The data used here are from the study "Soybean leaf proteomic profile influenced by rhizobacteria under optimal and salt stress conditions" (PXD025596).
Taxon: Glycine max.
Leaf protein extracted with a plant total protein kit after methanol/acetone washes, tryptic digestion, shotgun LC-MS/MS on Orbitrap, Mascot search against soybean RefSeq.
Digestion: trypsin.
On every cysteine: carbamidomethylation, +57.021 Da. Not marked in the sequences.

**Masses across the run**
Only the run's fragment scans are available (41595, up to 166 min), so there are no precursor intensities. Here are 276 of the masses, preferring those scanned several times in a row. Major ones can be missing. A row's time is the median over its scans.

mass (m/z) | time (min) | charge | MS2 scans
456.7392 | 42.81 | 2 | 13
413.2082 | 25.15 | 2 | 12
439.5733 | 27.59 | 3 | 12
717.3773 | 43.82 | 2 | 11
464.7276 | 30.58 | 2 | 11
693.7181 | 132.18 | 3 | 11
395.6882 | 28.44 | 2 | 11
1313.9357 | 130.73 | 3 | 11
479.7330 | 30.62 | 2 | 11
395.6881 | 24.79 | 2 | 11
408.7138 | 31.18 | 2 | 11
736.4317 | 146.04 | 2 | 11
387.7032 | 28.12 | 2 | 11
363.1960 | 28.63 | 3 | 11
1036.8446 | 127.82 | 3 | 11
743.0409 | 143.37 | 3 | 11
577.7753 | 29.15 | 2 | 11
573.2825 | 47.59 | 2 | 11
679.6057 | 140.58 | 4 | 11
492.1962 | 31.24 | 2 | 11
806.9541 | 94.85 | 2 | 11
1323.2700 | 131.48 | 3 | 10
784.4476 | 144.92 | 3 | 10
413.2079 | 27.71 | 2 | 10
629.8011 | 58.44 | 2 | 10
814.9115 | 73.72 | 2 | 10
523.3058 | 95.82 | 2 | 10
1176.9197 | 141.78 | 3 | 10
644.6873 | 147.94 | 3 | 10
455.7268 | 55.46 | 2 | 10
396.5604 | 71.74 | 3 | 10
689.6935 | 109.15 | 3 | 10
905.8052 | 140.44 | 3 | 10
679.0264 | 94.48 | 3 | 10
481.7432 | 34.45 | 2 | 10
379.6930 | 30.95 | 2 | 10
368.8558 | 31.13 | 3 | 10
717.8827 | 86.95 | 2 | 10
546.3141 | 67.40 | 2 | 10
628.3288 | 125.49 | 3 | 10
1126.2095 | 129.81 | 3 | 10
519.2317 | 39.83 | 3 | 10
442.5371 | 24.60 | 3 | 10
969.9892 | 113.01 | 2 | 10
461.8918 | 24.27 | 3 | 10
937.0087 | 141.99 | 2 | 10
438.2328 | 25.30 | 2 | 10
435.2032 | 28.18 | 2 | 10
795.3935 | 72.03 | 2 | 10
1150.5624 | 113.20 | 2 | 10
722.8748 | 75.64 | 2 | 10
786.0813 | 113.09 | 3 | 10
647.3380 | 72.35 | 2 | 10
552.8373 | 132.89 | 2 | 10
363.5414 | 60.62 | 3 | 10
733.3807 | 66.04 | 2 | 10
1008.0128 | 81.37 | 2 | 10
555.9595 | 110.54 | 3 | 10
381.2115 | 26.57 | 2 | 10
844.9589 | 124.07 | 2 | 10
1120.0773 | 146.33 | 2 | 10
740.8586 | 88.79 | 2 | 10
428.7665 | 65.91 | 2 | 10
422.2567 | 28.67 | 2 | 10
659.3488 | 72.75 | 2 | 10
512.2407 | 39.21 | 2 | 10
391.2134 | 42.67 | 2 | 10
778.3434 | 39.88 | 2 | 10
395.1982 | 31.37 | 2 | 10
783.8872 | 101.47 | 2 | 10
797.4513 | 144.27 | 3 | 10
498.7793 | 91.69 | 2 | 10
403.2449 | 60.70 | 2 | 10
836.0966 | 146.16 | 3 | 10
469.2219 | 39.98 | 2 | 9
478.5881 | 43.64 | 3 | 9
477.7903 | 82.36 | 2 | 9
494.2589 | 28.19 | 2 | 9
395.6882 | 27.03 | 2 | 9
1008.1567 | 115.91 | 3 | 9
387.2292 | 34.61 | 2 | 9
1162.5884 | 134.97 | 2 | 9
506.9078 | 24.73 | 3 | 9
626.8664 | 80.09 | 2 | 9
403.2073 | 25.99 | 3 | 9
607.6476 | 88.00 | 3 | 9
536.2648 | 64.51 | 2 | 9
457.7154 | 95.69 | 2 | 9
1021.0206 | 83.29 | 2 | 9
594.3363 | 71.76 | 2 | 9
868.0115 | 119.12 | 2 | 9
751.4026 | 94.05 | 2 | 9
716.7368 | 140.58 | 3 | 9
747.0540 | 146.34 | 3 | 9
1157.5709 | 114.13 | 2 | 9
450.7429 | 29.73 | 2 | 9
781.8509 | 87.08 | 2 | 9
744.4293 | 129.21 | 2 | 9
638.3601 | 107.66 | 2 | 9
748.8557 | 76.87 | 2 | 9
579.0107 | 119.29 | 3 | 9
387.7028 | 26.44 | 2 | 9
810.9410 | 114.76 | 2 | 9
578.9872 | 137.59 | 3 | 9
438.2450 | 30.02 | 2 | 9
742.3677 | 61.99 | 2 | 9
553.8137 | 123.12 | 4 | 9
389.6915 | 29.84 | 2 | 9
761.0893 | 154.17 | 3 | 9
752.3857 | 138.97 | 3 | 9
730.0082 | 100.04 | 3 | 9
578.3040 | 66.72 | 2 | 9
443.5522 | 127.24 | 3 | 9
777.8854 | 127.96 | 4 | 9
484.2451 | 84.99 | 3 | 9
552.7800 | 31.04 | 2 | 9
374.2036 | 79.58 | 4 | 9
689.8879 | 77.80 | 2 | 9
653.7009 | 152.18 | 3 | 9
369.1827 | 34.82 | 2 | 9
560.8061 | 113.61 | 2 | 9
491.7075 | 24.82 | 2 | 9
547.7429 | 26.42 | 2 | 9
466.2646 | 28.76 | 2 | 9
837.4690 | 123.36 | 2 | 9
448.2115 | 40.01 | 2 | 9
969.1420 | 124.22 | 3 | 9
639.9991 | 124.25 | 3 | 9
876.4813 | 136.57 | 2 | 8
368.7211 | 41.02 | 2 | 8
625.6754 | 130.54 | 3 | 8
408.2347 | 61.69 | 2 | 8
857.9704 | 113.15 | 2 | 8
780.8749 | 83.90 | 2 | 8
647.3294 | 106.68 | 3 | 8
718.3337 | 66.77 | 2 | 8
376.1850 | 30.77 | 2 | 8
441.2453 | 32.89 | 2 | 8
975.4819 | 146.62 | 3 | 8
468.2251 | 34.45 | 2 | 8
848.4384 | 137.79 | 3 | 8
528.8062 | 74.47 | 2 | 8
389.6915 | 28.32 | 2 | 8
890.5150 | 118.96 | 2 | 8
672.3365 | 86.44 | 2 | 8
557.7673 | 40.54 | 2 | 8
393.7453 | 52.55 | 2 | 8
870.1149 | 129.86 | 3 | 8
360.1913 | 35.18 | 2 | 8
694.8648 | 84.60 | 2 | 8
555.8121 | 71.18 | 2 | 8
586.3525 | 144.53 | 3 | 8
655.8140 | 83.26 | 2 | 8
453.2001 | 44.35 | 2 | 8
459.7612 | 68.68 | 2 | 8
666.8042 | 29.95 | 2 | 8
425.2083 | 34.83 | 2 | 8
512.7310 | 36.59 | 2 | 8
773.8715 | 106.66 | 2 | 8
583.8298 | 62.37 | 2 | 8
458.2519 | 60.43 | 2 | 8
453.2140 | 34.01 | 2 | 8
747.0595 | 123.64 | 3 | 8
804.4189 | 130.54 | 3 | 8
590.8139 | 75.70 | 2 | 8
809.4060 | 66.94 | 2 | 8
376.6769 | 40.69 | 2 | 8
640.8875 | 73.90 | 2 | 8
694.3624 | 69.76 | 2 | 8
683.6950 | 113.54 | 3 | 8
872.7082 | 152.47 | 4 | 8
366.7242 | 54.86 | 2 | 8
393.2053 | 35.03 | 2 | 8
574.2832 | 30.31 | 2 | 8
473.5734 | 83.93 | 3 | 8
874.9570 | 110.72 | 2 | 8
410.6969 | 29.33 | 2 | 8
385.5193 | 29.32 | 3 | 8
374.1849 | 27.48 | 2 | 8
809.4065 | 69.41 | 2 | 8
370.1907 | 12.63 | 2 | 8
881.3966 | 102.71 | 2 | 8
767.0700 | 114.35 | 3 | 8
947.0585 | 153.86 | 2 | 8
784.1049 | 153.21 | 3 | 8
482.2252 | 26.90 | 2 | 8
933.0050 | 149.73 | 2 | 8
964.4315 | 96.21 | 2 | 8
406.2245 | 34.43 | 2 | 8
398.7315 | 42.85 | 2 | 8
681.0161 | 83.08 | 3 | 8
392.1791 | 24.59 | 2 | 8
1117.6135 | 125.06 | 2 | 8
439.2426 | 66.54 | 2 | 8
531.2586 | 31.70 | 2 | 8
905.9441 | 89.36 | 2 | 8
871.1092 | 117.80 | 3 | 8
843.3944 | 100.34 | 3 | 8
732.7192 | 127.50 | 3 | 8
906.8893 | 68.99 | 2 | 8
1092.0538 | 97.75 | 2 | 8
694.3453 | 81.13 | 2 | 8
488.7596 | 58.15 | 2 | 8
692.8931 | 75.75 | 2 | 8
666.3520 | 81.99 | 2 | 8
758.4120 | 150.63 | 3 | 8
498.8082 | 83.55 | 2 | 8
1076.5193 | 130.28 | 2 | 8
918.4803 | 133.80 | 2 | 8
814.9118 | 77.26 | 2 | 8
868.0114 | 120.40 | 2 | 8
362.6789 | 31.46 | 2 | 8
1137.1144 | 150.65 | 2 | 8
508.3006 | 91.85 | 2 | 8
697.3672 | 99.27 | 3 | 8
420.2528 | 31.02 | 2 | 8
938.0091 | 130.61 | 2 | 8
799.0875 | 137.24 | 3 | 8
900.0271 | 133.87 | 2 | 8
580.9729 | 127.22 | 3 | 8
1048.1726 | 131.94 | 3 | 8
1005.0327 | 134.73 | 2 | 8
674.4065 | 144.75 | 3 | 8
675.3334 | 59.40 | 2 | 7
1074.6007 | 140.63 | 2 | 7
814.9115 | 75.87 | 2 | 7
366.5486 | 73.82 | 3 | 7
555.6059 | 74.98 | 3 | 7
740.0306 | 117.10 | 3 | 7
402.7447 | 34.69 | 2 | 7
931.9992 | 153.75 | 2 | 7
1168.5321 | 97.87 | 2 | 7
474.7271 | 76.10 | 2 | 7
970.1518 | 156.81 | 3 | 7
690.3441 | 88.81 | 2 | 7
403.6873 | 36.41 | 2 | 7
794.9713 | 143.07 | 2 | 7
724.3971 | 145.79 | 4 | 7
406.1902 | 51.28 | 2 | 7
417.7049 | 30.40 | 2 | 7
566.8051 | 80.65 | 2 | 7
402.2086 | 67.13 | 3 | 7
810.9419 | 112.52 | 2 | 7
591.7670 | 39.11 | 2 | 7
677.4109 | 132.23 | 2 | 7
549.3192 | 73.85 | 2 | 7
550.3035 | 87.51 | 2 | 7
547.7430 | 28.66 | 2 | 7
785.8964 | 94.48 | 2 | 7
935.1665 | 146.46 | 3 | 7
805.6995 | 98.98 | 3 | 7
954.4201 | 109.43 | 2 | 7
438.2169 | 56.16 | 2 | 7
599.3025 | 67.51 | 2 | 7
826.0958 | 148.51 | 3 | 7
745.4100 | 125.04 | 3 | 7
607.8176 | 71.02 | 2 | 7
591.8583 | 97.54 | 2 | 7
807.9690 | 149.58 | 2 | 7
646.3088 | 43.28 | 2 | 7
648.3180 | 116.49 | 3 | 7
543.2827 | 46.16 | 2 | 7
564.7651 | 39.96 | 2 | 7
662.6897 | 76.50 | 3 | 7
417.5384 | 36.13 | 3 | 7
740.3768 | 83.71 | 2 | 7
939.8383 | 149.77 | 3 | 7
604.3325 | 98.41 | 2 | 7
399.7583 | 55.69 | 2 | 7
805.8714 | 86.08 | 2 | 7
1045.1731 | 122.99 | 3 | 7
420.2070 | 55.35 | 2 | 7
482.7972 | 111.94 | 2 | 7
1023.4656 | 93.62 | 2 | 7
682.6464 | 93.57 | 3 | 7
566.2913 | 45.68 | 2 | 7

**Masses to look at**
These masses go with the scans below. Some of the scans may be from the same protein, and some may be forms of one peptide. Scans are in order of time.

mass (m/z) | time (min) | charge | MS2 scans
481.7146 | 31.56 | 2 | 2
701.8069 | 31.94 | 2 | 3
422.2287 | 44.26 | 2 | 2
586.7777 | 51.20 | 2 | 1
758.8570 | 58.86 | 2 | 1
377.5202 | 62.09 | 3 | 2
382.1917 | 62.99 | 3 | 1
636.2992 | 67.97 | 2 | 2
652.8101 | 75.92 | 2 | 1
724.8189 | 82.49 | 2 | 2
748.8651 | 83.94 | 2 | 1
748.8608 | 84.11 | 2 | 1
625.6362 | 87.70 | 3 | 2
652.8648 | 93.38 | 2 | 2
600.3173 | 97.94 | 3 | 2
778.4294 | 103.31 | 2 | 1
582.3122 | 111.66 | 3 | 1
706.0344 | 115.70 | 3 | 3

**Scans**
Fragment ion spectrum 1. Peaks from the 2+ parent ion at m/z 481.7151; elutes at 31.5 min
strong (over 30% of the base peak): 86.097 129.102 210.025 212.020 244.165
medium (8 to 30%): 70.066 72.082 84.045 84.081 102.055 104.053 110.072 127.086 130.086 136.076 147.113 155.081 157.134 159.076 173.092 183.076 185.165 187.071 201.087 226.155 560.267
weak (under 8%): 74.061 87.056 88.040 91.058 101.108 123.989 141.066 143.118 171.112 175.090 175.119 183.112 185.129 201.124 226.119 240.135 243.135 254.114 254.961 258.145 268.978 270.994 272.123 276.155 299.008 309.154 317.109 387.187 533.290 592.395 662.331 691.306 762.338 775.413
Candidates:
1. EAAMSNDPK | 0.99
Marked peaks:
mz,ion
147.113,y1
244.165,y2
560.267,y5
691.306,y6
762.338,y7
201.087,b2
272.123,b3
129.102,y1-18
130.086,y1-17
226.155,y2-18
183.076,b2-18
254.114,b3-18
102.055,a1
173.092,a2
317.109,int. SND
70.066,Imm-P
84.045,Imm-E-18
84.081,Imm-K-17
87.056,Imm-N
88.040,Imm-D
101.108,Imm-K
104.053,Imm-M

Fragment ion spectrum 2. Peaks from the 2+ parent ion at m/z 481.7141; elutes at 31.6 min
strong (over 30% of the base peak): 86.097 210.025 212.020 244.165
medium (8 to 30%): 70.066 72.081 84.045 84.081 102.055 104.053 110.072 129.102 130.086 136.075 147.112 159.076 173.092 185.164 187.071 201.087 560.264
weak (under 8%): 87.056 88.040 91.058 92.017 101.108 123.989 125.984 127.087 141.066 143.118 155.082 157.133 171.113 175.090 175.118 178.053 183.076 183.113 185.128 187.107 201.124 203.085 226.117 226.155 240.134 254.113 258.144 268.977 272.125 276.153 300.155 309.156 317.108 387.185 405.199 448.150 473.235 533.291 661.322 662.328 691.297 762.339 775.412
Same precursor as scan 1 and at about the same time. Recurring here: scan 1's b2, b3, y1, y2, y5, y6 and y7.
Candidates:
1. EAAMSNDPK | 0.99
Marked peaks:
mz,ion
147.112,y1
244.165,y2
473.235,y4
560.264,y5
691.297,y6
762.339,y7
201.087,b2
272.125,b3
129.102,y1-18
130.086,y1-17
226.155,y2-18
183.076,b2-18
254.113,b3-18
102.055,a1
173.092,a2
317.108,int. SND
448.150,int. MSND
70.066,Imm-P
84.045,Imm-E-18
84.081,Imm-K-17
87.056,Imm-N
88.040,Imm-D
101.108,Imm-K
104.053,Imm-M
Probably co-isolated: DALEKEEK, charge 2, m/z 481.25; its peaks: b2 187.071, y2 276.153, b3 300.155, y3 405.199, y4 533.291, y6 775.412

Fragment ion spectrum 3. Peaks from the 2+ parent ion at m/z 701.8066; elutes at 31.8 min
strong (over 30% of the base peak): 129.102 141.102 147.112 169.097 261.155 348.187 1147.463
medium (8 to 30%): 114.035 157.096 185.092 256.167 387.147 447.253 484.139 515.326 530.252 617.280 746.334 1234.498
Candidates:
1. APSSDAQESGPDNK | 0.90
Marked peaks:
mz,ion
147.112,y1
261.155,y2
530.252,y5
617.280,y6
746.334,y7
1234.498,y12
169.097,b2
129.102,y1-18
141.102,a2
157.096,int. PS-28
185.092,int. PS
387.147,int. PSSD

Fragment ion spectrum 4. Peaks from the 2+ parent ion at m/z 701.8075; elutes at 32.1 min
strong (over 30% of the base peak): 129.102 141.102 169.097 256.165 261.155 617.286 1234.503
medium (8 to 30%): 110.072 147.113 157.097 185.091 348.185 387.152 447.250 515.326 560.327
The same precursor as scan 3 and at about the same time. The peaks in common include scan 3's b2, y1, y2 and y6.
Candidates:
1. APSSDAQESGPDNK | 0.90
Marked peaks:
mz,ion
147.113,y1
261.155,y2
617.286,y6
169.097,b2
129.102,y1-18
141.102,a2
157.097,int. PS-28
185.091,int. PS
387.152,int. PSSD

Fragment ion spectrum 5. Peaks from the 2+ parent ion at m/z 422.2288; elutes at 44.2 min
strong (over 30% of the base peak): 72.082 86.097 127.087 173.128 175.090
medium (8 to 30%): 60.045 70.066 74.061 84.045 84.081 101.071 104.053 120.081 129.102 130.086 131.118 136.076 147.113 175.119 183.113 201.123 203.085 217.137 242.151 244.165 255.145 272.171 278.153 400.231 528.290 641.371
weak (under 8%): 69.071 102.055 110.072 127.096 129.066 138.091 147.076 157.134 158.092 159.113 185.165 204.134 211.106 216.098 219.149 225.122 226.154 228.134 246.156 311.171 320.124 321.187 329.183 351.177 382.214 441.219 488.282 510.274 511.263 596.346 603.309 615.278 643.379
Candidates:
1. AMIQQPR | 0.98
Marked peaks:
mz,ion
175.119,y1
272.171,y2
400.231,y3
528.290,y4
641.371,y5
321.187,y5^2
203.085,b2
158.092,y1-17
255.145,y2-17
510.274,y4-18
511.263,y4-17
175.090,a2
70.066,Imm-P
84.045,Imm-Q-17
86.097,Imm-L/I
101.071,Imm-Q
104.053,Imm-M

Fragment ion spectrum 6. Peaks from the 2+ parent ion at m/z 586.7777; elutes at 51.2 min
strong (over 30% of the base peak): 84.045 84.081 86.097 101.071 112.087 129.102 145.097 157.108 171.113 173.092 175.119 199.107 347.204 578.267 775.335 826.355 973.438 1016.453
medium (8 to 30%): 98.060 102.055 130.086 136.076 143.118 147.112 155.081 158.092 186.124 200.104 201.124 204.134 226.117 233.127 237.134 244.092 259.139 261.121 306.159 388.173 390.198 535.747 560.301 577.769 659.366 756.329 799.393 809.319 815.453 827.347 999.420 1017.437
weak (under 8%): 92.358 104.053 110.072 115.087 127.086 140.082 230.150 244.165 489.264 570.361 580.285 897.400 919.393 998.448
Candidates:
1. RPYYMDATR | 0.99
Marked peaks:
mz,ion
175.119,y1
347.204,y3
756.329,y6
919.393,y7
1016.453,y8
580.285,b4
826.355,b6
897.400,b7
998.448,b8
157.108,y1-18
158.092,y1-17
259.139,y2-17
999.420,y8-17
237.134,b2-17
809.319,b6-17
577.769,p-18^2
578.267,p-17^2
104.053,Imm-M
112.087,Imm-R-17
136.076,Imm-Y

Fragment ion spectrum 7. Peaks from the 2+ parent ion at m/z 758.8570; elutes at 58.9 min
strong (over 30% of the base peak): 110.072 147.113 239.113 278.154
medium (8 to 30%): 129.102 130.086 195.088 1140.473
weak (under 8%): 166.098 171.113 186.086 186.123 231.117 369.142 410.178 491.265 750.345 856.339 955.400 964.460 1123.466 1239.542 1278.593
Candidates:
1. HTGNSEETVANVMK | 0.99
Marked peaks:
mz,ion
147.113,y1
278.154,y2
491.265,y4
1278.593,y12
239.113,b2
410.178,b4
856.339,b8
955.400,b9
1140.473,b11
1239.542,b12
129.102,y1-18
130.086,y1-17
369.142,b7-18^2
1123.466,b11-17
750.345,p-17^2
171.113,int. VA
186.086,int. AN
231.117,int. VM
110.072,Imm-H

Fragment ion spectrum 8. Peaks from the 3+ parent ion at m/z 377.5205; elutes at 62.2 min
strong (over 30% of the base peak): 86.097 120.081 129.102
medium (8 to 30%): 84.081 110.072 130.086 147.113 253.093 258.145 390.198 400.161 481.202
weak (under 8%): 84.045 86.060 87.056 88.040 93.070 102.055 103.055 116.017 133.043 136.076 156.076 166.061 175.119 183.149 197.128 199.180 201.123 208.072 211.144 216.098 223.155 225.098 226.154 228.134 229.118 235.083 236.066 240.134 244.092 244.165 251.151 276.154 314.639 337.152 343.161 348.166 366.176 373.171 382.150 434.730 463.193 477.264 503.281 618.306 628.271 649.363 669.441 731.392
Candidates:
1. FDHIDINEK | 0.99
Marked peaks:
mz,ion
147.113,y1
276.154,y2
390.198,y3
503.281,y4
618.306,y5
731.392,y6
434.730,y7^2
400.161,b3
628.271,b5
314.639,b5^2
129.102,y1-18
130.086,y1-17
258.145,y2-18
373.171,y3-17
382.150,b3-18
201.123,int. ID-28
216.098,int. NE-28
223.155,int. HI-28
225.098,int. DH-28
228.134,int. IN
229.118,int. ID
244.092,int. NE
251.151,int. HI
253.093,int. DH
343.161,int. DIN
366.176,int. DHI
481.202,int. DHID
84.045,Imm-E-18
84.081,Imm-K-17
86.097,Imm-L/I
87.056,Imm-N
88.040,Imm-D
102.055,Imm-E
110.072,Imm-H
120.081,Imm-F

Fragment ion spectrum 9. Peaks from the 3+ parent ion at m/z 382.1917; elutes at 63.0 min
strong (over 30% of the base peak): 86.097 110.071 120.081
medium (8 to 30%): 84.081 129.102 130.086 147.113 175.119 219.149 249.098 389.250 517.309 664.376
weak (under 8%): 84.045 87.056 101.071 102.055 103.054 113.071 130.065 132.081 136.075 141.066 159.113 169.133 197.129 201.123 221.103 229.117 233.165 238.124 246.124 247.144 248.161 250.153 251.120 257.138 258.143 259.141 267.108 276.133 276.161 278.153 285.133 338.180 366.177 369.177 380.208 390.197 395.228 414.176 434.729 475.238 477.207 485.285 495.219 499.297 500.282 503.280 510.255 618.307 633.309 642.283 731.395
Candidates:
1. FEHIDINEK | 0.99
Marked peaks:
mz,ion
147.113,y1
390.197,y3
503.280,y4
618.307,y5
731.395,y6
434.729,y7^2
414.176,b3
642.283,b5
129.102,y1-18
130.086,y1-17
258.143,y2-18
201.123,int. ID-28
229.117,int. ID
249.098,int. EH-18
267.108,int. EH
366.177,int. HID
495.219,int. EHID
84.045,Imm-E-18
84.081,Imm-K-17
86.097,Imm-L/I
87.056,Imm-N
102.055,Imm-E
110.071,Imm-H
120.081,Imm-F

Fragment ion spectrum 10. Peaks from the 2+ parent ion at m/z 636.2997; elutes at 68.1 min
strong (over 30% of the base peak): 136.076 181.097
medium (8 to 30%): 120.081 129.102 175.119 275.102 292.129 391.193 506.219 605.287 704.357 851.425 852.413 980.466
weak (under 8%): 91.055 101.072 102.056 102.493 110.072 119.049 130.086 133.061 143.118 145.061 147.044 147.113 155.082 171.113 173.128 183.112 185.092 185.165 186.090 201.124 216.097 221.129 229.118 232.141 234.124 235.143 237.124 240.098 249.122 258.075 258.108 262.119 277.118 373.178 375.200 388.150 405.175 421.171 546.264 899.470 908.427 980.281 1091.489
Candidates:
1. YQEFVVDSER | 0.99
Marked peaks:
mz,ion
175.119,y1
391.193,y3
506.219,y4
605.287,y5
704.357,y6
851.425,y7
980.466,y8
292.129,b2
421.171,b3
373.178,y3-18
1091.489,y9-17
275.102,b2-17
240.098,int. QE-18
249.122,int. EF-28
258.108,int. QE
277.118,int. EF
405.175,int. QEF
101.072,Imm-Q
102.056,Imm-E
120.081,Imm-F
136.076,Imm-Y

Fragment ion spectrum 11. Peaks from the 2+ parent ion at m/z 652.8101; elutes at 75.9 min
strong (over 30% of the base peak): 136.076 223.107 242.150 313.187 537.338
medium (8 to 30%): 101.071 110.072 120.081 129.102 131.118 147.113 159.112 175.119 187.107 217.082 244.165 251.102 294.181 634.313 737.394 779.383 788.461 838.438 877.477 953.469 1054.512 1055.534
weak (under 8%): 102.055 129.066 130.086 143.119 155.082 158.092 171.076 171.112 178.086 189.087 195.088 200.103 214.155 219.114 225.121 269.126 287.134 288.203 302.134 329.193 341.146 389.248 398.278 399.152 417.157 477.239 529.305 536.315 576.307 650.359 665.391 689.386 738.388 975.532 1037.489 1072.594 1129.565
Candidates:
1. SYTDTSNFTLR | 0.99
Marked peaks:
mz,ion
175.119,y1
288.203,y2
389.248,y3
536.315,y4
650.359,y5
737.394,y6
838.438,y7
953.469,y8
477.239,y8^2
1054.512,y9
251.102,b2
158.092,y1-17
1037.489,y9-17
223.107,a2
171.076,int. TS-18
189.087,int. TS
217.082,int. TD
120.081,Imm-F
136.076,Imm-Y

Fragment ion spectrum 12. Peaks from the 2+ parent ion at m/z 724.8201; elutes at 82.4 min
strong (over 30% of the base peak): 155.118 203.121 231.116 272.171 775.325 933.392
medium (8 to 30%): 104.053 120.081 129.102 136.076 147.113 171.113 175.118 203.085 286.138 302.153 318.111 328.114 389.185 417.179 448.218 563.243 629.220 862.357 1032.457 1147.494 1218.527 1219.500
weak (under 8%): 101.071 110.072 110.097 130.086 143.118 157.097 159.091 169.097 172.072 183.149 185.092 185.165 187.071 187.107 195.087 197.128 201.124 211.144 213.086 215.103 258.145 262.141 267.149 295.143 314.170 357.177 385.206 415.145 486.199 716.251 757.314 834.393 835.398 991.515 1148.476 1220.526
Candidates:
1. VMADVASPDDWDK | 0.99
Marked peaks:
mz,ion
147.113,y1
262.141,y2
448.218,y3
563.243,y4
775.325,y6
862.357,y7
933.392,y8
1032.457,y9
1147.494,y10
1218.527,y11
231.116,b2
302.153,b3
417.179,b4
129.102,y1-18
130.086,y1-17
757.314,y6-18
203.121,a2
389.185,a4
143.118,int. VA-28
157.097,int. SP-28
171.113,int. VA
185.092,int. SP
187.071,int. AD
187.107,int. DV-28
203.085,int. MA
213.086,int. PD
215.103,int. DV
258.145,int. VAS
286.138,int. ADV
318.111,int. MAD
328.114,int. PDD
357.177,int. ADVA
415.145,int. SPDD
629.220,int. PDDWD
104.053,Imm-M
159.091,Imm-W

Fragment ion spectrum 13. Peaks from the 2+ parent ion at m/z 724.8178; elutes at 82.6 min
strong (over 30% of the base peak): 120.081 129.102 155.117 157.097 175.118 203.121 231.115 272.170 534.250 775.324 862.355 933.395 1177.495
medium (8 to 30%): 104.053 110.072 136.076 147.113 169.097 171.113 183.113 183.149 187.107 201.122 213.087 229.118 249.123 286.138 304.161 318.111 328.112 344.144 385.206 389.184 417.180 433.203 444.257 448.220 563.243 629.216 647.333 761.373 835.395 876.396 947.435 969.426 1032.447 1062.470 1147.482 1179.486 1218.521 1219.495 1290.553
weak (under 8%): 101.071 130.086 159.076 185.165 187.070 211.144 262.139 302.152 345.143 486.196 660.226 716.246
Same precursor as scan 12 and at about the same time. The peaks in common include that scan's y3, y4, y6, y7, y8, y9, y10 and y11.
Candidates:
1. VMADVASPDDWDK | 0.90
Marked peaks:
mz,ion
147.113,y1
262.139,y2
448.220,y3
563.243,y4
775.324,y6
862.355,y7
933.395,y8
1032.447,y9
1147.482,y10
1218.521,y11
231.115,b2
302.152,b3
417.180,b4
129.102,y1-18
130.086,y1-17
203.121,a2
389.184,a4
286.138,int. ADV
318.111,int. MAD
328.112,int. PDD
629.216,int. PDDWD
104.053,Imm-M

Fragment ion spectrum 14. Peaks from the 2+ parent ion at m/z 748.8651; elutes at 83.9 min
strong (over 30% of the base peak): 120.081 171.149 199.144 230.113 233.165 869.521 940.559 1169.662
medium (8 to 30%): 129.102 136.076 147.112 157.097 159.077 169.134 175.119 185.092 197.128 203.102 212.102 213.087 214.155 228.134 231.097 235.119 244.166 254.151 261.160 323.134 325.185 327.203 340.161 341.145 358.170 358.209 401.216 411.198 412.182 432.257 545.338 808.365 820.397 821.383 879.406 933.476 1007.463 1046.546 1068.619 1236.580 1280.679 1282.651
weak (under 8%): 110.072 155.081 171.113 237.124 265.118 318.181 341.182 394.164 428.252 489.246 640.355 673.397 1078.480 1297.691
Candidates:
1. FLGTAGAASTMMNPK | 0.65
2. FIGTAGAASTMMNPK | 0.30
Marked peaks (top candidate):
mz,ion
147.112,y1
244.166,y2
358.209,y3
489.246,y4
808.365,y7
879.406,y8
1007.463,y10
1236.580,y13
261.160,b2
318.181,b3
129.102,y1-18
341.182,y3-17
401.216,b4-18
233.165,a2
212.102,int. GTA-18
230.113,int. GTA
120.081,Imm-F
Probably co-isolated: VVQTQAPVQLGSLR, charge 2, m/z 748.43; its peaks: y1 175.119, b2 199.144, b3 327.203, b4 428.252, y4 432.257, y5 545.338, y6 673.397, y8 869.521, y9 940.559, y10 1068.619, y11 1169.662

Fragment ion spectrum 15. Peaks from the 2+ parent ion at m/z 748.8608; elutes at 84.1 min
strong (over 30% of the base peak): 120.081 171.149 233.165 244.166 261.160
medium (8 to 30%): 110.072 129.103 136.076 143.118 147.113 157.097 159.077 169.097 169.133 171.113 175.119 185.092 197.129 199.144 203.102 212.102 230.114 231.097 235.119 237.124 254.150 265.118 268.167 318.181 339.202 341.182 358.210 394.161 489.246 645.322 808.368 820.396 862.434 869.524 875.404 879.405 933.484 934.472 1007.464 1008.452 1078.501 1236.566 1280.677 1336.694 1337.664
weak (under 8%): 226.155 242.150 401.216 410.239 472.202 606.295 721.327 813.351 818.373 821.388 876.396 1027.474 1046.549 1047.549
Candidates:
1. FLGTAGAASTMMNPK | 0.60
2. FIGTAGAASTMMNPK | 0.30
Marked peaks (top candidate):
mz,ion
147.113,y1
244.166,y2
358.210,y3
489.246,y4
808.368,y7
879.405,y8
1007.464,y10
1078.501,y11
1236.566,y13
261.160,b2
318.181,b3
129.103,y1-18
226.155,y2-18
341.182,y3-17
401.216,b4-18
233.165,a2
212.102,int. GTA-18
230.114,int. GTA
120.081,Imm-F

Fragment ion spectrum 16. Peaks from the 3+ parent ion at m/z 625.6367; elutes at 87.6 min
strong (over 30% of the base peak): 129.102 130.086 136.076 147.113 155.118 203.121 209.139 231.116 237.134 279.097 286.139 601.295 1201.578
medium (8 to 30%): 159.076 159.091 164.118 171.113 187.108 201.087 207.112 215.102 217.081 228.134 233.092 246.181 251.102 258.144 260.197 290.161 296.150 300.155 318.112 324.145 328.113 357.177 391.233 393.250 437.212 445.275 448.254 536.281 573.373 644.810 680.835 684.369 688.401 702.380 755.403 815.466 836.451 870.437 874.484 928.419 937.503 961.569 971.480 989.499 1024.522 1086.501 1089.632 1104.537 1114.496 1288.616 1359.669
Relative to scan 12, this peptide measures about 426.26 Da heavier. The peaks in common include scan 12's b2 and y1. Moved by the same mass: scan 12's y2 to 688.401 (y7 here), y3 to 874.484 (y8 here), y4 to 989.499 (y9 here), y6 to 1201.578 (y11 here), y7 to 1288.616 (y12 here).
Candidates:
1. VMADVASPDDWDKGAGIK | 0.99
Marked peaks:
mz,ion
147.113,y1
260.197,y2
445.275,y5
573.373,y6
688.401,y7
874.484,y8
989.499,y9
1104.537,y10
1201.578,y11
601.295,y11^2
1288.616,y12
644.810,y12^2
1359.669,y13
231.116,b2
129.102,y1-18
130.086,y1-17
971.480,y9-18
1086.501,y10-18
203.121,a2
258.144,int. VAS
286.139,int. ADV
318.112,int. MAD
328.113,int. PDD
357.177,int. ADVA
159.091,Imm-W
Probably co-isolated: HWGYMEGPFK, charge 2, m/z 626.28; its peaks: b2 324.145, y3 391.233, y4 448.254, y8 928.419, y9 1114.496

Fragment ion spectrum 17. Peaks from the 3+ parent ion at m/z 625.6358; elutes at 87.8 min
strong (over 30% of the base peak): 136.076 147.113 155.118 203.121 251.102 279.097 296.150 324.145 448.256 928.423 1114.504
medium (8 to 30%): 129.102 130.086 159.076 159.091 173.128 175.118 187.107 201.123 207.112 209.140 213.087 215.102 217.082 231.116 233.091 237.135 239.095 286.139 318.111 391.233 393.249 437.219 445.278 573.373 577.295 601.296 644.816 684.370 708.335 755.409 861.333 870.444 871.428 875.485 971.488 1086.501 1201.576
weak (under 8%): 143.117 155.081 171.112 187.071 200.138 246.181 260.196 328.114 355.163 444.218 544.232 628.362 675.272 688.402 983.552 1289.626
Same precursor as scan 16 and at about the same time. Shared peaks include scan 16's y1, y2, y5, y6, y7, y11, y11^2 and y12^2.
Candidates:
1. VMADVASPDDWDKGAGIK | 0.90
Marked peaks:
mz,ion
147.113,y1
260.196,y2
445.278,y5
573.373,y6
688.402,y7
1201.576,y11
601.296,y11^2
644.816,y12^2
231.116,b2
129.102,y1-18
130.086,y1-17
971.488,y9-18
203.121,a2
286.139,int. ADV
318.111,int. MAD
328.114,int. PDD
159.091,Imm-W
Probably co-isolated: HWGYMEGPFK, charge 2, m/z 626.28; its peaks: b2 324.145, y3 391.233, y4 448.256, b4 544.232, y5 577.295, b5 675.272, y6 708.335, b7 861.333, y8 928.423, y9 1114.504

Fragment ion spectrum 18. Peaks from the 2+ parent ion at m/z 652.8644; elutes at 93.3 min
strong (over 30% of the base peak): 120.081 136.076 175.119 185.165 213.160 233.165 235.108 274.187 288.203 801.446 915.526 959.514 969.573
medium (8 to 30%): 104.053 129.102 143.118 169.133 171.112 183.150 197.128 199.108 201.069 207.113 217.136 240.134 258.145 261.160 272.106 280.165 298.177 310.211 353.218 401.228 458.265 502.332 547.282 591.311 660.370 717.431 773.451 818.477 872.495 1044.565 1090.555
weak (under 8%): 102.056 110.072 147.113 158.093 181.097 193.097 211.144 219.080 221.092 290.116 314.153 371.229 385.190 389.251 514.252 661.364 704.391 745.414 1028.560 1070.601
Candidates:
1. YATPVLLSADVR | 0.98
Marked peaks:
mz,ion
175.119,y1
274.187,y2
547.282,y5
660.370,y6
773.451,y7
969.573,y9
235.108,b2
158.093,y1-17
207.113,a2
280.165,int. TPV-18
298.177,int. TPV
310.211,int. PVL
136.076,Imm-Y
Probably co-isolated: VLMSAPLSTDLR, charge 2, m/z 651.86; its peaks: b2 213.160, y2 288.203, y5 591.311, y6 704.391, y7 801.446, y9 959.514, y10 1090.555

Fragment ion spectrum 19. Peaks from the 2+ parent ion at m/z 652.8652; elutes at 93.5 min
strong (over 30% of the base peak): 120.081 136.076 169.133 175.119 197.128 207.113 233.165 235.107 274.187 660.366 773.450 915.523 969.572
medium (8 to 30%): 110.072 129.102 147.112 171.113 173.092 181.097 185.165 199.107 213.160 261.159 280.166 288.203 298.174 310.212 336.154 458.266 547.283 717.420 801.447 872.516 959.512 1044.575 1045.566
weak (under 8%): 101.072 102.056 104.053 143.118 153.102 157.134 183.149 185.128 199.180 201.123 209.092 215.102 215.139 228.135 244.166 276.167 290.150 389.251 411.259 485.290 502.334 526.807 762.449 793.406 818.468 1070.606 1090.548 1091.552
Same precursor as scan 18 and at about the same time. Recurring here: scan 18's b2, y1, y2, y5, y6, y7 and y9.
Candidates:
1. YATPVLLSADVR | 0.99
Marked peaks:
mz,ion
175.119,y1
274.187,y2
547.283,y5
660.366,y6
773.450,y7
872.516,y8
969.572,y9
485.290,y9^2
235.107,b2
336.154,b3
526.807,y10-18^2
207.113,a2
169.133,int. PV-28
171.113,int. TP-28
173.092,int. AT
181.097,int. TP-18
185.165,int. VL-28
197.128,int. PV
199.107,int. TP
201.123,int. LS
213.160,int. VL
215.102,int. DV
280.166,int. TPV-18
298.174,int. TPV
310.212,int. PVL
411.259,int. TPVL
136.076,Imm-Y

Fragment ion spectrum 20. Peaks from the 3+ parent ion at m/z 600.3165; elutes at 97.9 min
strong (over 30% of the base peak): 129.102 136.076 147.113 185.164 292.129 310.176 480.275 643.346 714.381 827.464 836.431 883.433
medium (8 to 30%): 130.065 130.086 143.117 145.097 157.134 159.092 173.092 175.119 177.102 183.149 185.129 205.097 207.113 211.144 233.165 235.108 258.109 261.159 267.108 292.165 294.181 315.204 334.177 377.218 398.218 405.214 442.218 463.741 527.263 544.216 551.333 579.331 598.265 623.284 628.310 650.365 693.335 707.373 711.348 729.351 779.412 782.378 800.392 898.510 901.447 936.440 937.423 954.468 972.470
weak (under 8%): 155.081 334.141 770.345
Candidates:
1. LFHETTATALAYGIYK | 0.99
Marked peaks:
mz,ion
147.113,y1
310.176,y2
480.275,y4
643.346,y5
714.381,y6
827.464,y7
898.510,y8
261.159,b2
398.218,b3
527.263,b4
628.310,b5
729.351,b6
800.392,b7
901.447,b8
972.470,b9
129.102,y1-18
130.086,y1-17
292.165,y2-18
711.348,b6-18
782.378,b7-18
883.433,b8-18
442.218,b8-18^2
954.468,b9-18
233.165,a2
145.097,int. TA-28
155.081,int. TA-18
157.134,int. AL-28
173.092,int. TA
185.129,int. AL
207.113,int. AY-28
235.108,int. AY
267.108,int. HE
292.129,int. AYG
334.177,int. YGI
405.214,int. LAYG
136.076,Imm-Y

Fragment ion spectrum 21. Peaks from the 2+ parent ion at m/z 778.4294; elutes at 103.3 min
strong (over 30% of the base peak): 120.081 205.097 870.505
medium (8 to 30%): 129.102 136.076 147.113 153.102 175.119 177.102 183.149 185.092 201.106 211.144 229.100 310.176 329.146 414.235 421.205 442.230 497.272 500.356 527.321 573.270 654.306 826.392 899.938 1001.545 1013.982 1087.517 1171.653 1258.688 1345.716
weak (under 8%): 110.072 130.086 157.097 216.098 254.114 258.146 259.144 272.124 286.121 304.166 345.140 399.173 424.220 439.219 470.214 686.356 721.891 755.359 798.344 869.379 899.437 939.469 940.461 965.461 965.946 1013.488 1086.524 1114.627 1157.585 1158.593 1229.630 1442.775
Candidates:
1. IPSSGLMPASDVLIR | 0.99
Marked peaks:
mz,ion
175.119,y1
500.356,y4
870.505,y8
1001.545,y9
1114.627,y10
1171.653,y11
1258.688,y12
1345.716,y13
1442.775,y14
721.891,y14^2
211.144,b2
442.230,b5
686.356,b7
424.220,b5-18
183.149,a2
414.235,a5
254.114,int. PSS-18
258.146,int. SGL
272.124,int. PSS
329.146,int. PSSG
573.270,int. PSSGLM

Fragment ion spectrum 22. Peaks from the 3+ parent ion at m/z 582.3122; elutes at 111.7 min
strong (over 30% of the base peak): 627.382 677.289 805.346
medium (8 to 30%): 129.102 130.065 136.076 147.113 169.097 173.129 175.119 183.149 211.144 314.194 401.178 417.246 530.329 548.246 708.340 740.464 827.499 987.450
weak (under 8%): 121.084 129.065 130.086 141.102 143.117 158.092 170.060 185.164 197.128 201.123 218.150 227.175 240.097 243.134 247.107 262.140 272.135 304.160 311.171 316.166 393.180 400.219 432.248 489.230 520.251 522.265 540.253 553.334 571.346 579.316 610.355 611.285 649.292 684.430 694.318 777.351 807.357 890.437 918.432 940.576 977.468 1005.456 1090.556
Candidates:
1. RDEFEQLSLPILER | 0.99
Marked peaks:
mz,ion
175.119,y1
304.160,y2
417.246,y3
530.329,y4
627.382,y5
314.194,y5^2
740.464,y6
827.499,y7
940.576,y8
272.135,b2
401.178,b3
548.246,b4
677.289,b5
805.346,b6
918.432,b7
1005.456,b8
158.092,y1-17
400.219,y3-17
610.355,y5-17
987.450,b8-18
520.251,a4
649.292,a5
777.351,a6
890.437,a7
977.468,a8
173.129,int. LS-28
183.149,int. LP-28
201.123,int. LS
211.144,int. LP
227.175,int. IL
243.134,int. LE

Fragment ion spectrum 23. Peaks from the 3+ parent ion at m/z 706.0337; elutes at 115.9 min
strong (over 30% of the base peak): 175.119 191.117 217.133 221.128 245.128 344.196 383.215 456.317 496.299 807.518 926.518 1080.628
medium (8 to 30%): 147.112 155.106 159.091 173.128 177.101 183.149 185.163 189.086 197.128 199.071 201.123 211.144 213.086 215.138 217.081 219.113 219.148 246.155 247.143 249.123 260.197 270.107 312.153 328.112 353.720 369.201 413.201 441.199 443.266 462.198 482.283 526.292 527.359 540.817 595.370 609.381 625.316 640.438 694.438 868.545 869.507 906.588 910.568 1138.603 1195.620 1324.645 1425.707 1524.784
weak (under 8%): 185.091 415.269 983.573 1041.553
Candidates:
1. TFPFVVTEGPDGYPLIHAR | 0.99
Marked peaks:
mz,ion
175.119,y1
246.155,y2
383.215,y3
496.299,y4
609.381,y5
353.720,y6^2
869.507,y7
926.518,y8
1041.553,y9
1138.603,y10
1195.620,y11
1324.645,y12
1425.707,y13
1524.784,y14
249.123,b2
221.128,a2
270.107,int. GPD
344.196,int. PFV
443.266,int. PFVV

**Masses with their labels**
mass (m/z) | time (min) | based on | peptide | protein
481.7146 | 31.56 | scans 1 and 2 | EAAMSNDPK | Ig-like domain-containing protein (I1M5L7)
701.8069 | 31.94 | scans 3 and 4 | APSSDAQESGPDNK | Ig-like domain-containing protein (I1M5L7)
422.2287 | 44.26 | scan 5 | AMIQQPR | ATP-dependent Clp protease proteolytic subunit (I1NBX9)
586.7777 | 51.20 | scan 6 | RPYYMDATR | ATP-dependent Clp protease proteolytic subunit (I1NBX9)
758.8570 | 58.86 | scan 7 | HTGNSEETVANVMK | ATP-dependent Clp protease proteolytic subunit (I1NBX9)
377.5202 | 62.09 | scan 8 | FDHIDINEK | Ig-like domain-containing protein (I1M5L7)
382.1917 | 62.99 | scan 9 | FEHIDINEK | a variant or close relative of Ig-like domain-containing protein (I1M5L7)
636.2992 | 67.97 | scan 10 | YQEFVVDSER | a variant or close relative of Ig-like domain-containing protein (I1M5L7)
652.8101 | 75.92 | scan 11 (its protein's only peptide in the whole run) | SYTDTSNFTLR | Ubiquitin thioesterase OTU (A0A0R0L317) (rests on one peptide)
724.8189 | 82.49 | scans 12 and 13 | VMADVASPDDWDK | ATP-dependent Clp protease proteolytic subunit (I1NBX9)
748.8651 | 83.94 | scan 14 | FLGTAGAASTMMNPK (I or L uncertain) | Ig-like domain-containing protein (I1M5L7)
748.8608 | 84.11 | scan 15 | FLGTAGAASTMMNPK (I or L uncertain) | Ig-like domain-containing protein (I1M5L7)
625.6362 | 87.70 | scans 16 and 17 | VMADVASPDDWDKGAGIK | ATP-dependent Clp protease proteolytic subunit (I1NBX9)
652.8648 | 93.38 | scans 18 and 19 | YATPVLLSADVR | Ig-like domain-containing protein (I1M5L7)
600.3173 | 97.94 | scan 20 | LFHETTATALAYGIYK | Ig-like domain-containing protein (I1M5L7)
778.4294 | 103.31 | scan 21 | IPSSGLMPASDVLIR | ATP-dependent Clp protease proteolytic subunit (I1NBX9)
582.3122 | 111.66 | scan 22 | RDEFEQLSLPILER | Ig-like domain-containing protein (I1M5L7)
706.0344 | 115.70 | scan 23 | TFPFVVTEGPDGYPLIHAR | Ig-like domain-containing protein (I1M5L7)

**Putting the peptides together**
- Scans 1, 2, 3, 4, 8, 9, 10, 14, 15, 18, 19, 20, 22 and 23: 10 peptides of Ig-like domain-containing protein (LOC100813658, I1M5L7) or of its close relatives.
- Scans 5, 6, 7, 12, 13, 16, 17 and 21: 6 peptides of ATP-dependent Clp protease proteolytic subunit (LOC100818038, I1NBX9). These scans cover residues 226-247, 265-287 and 305-322 of its 327 residues.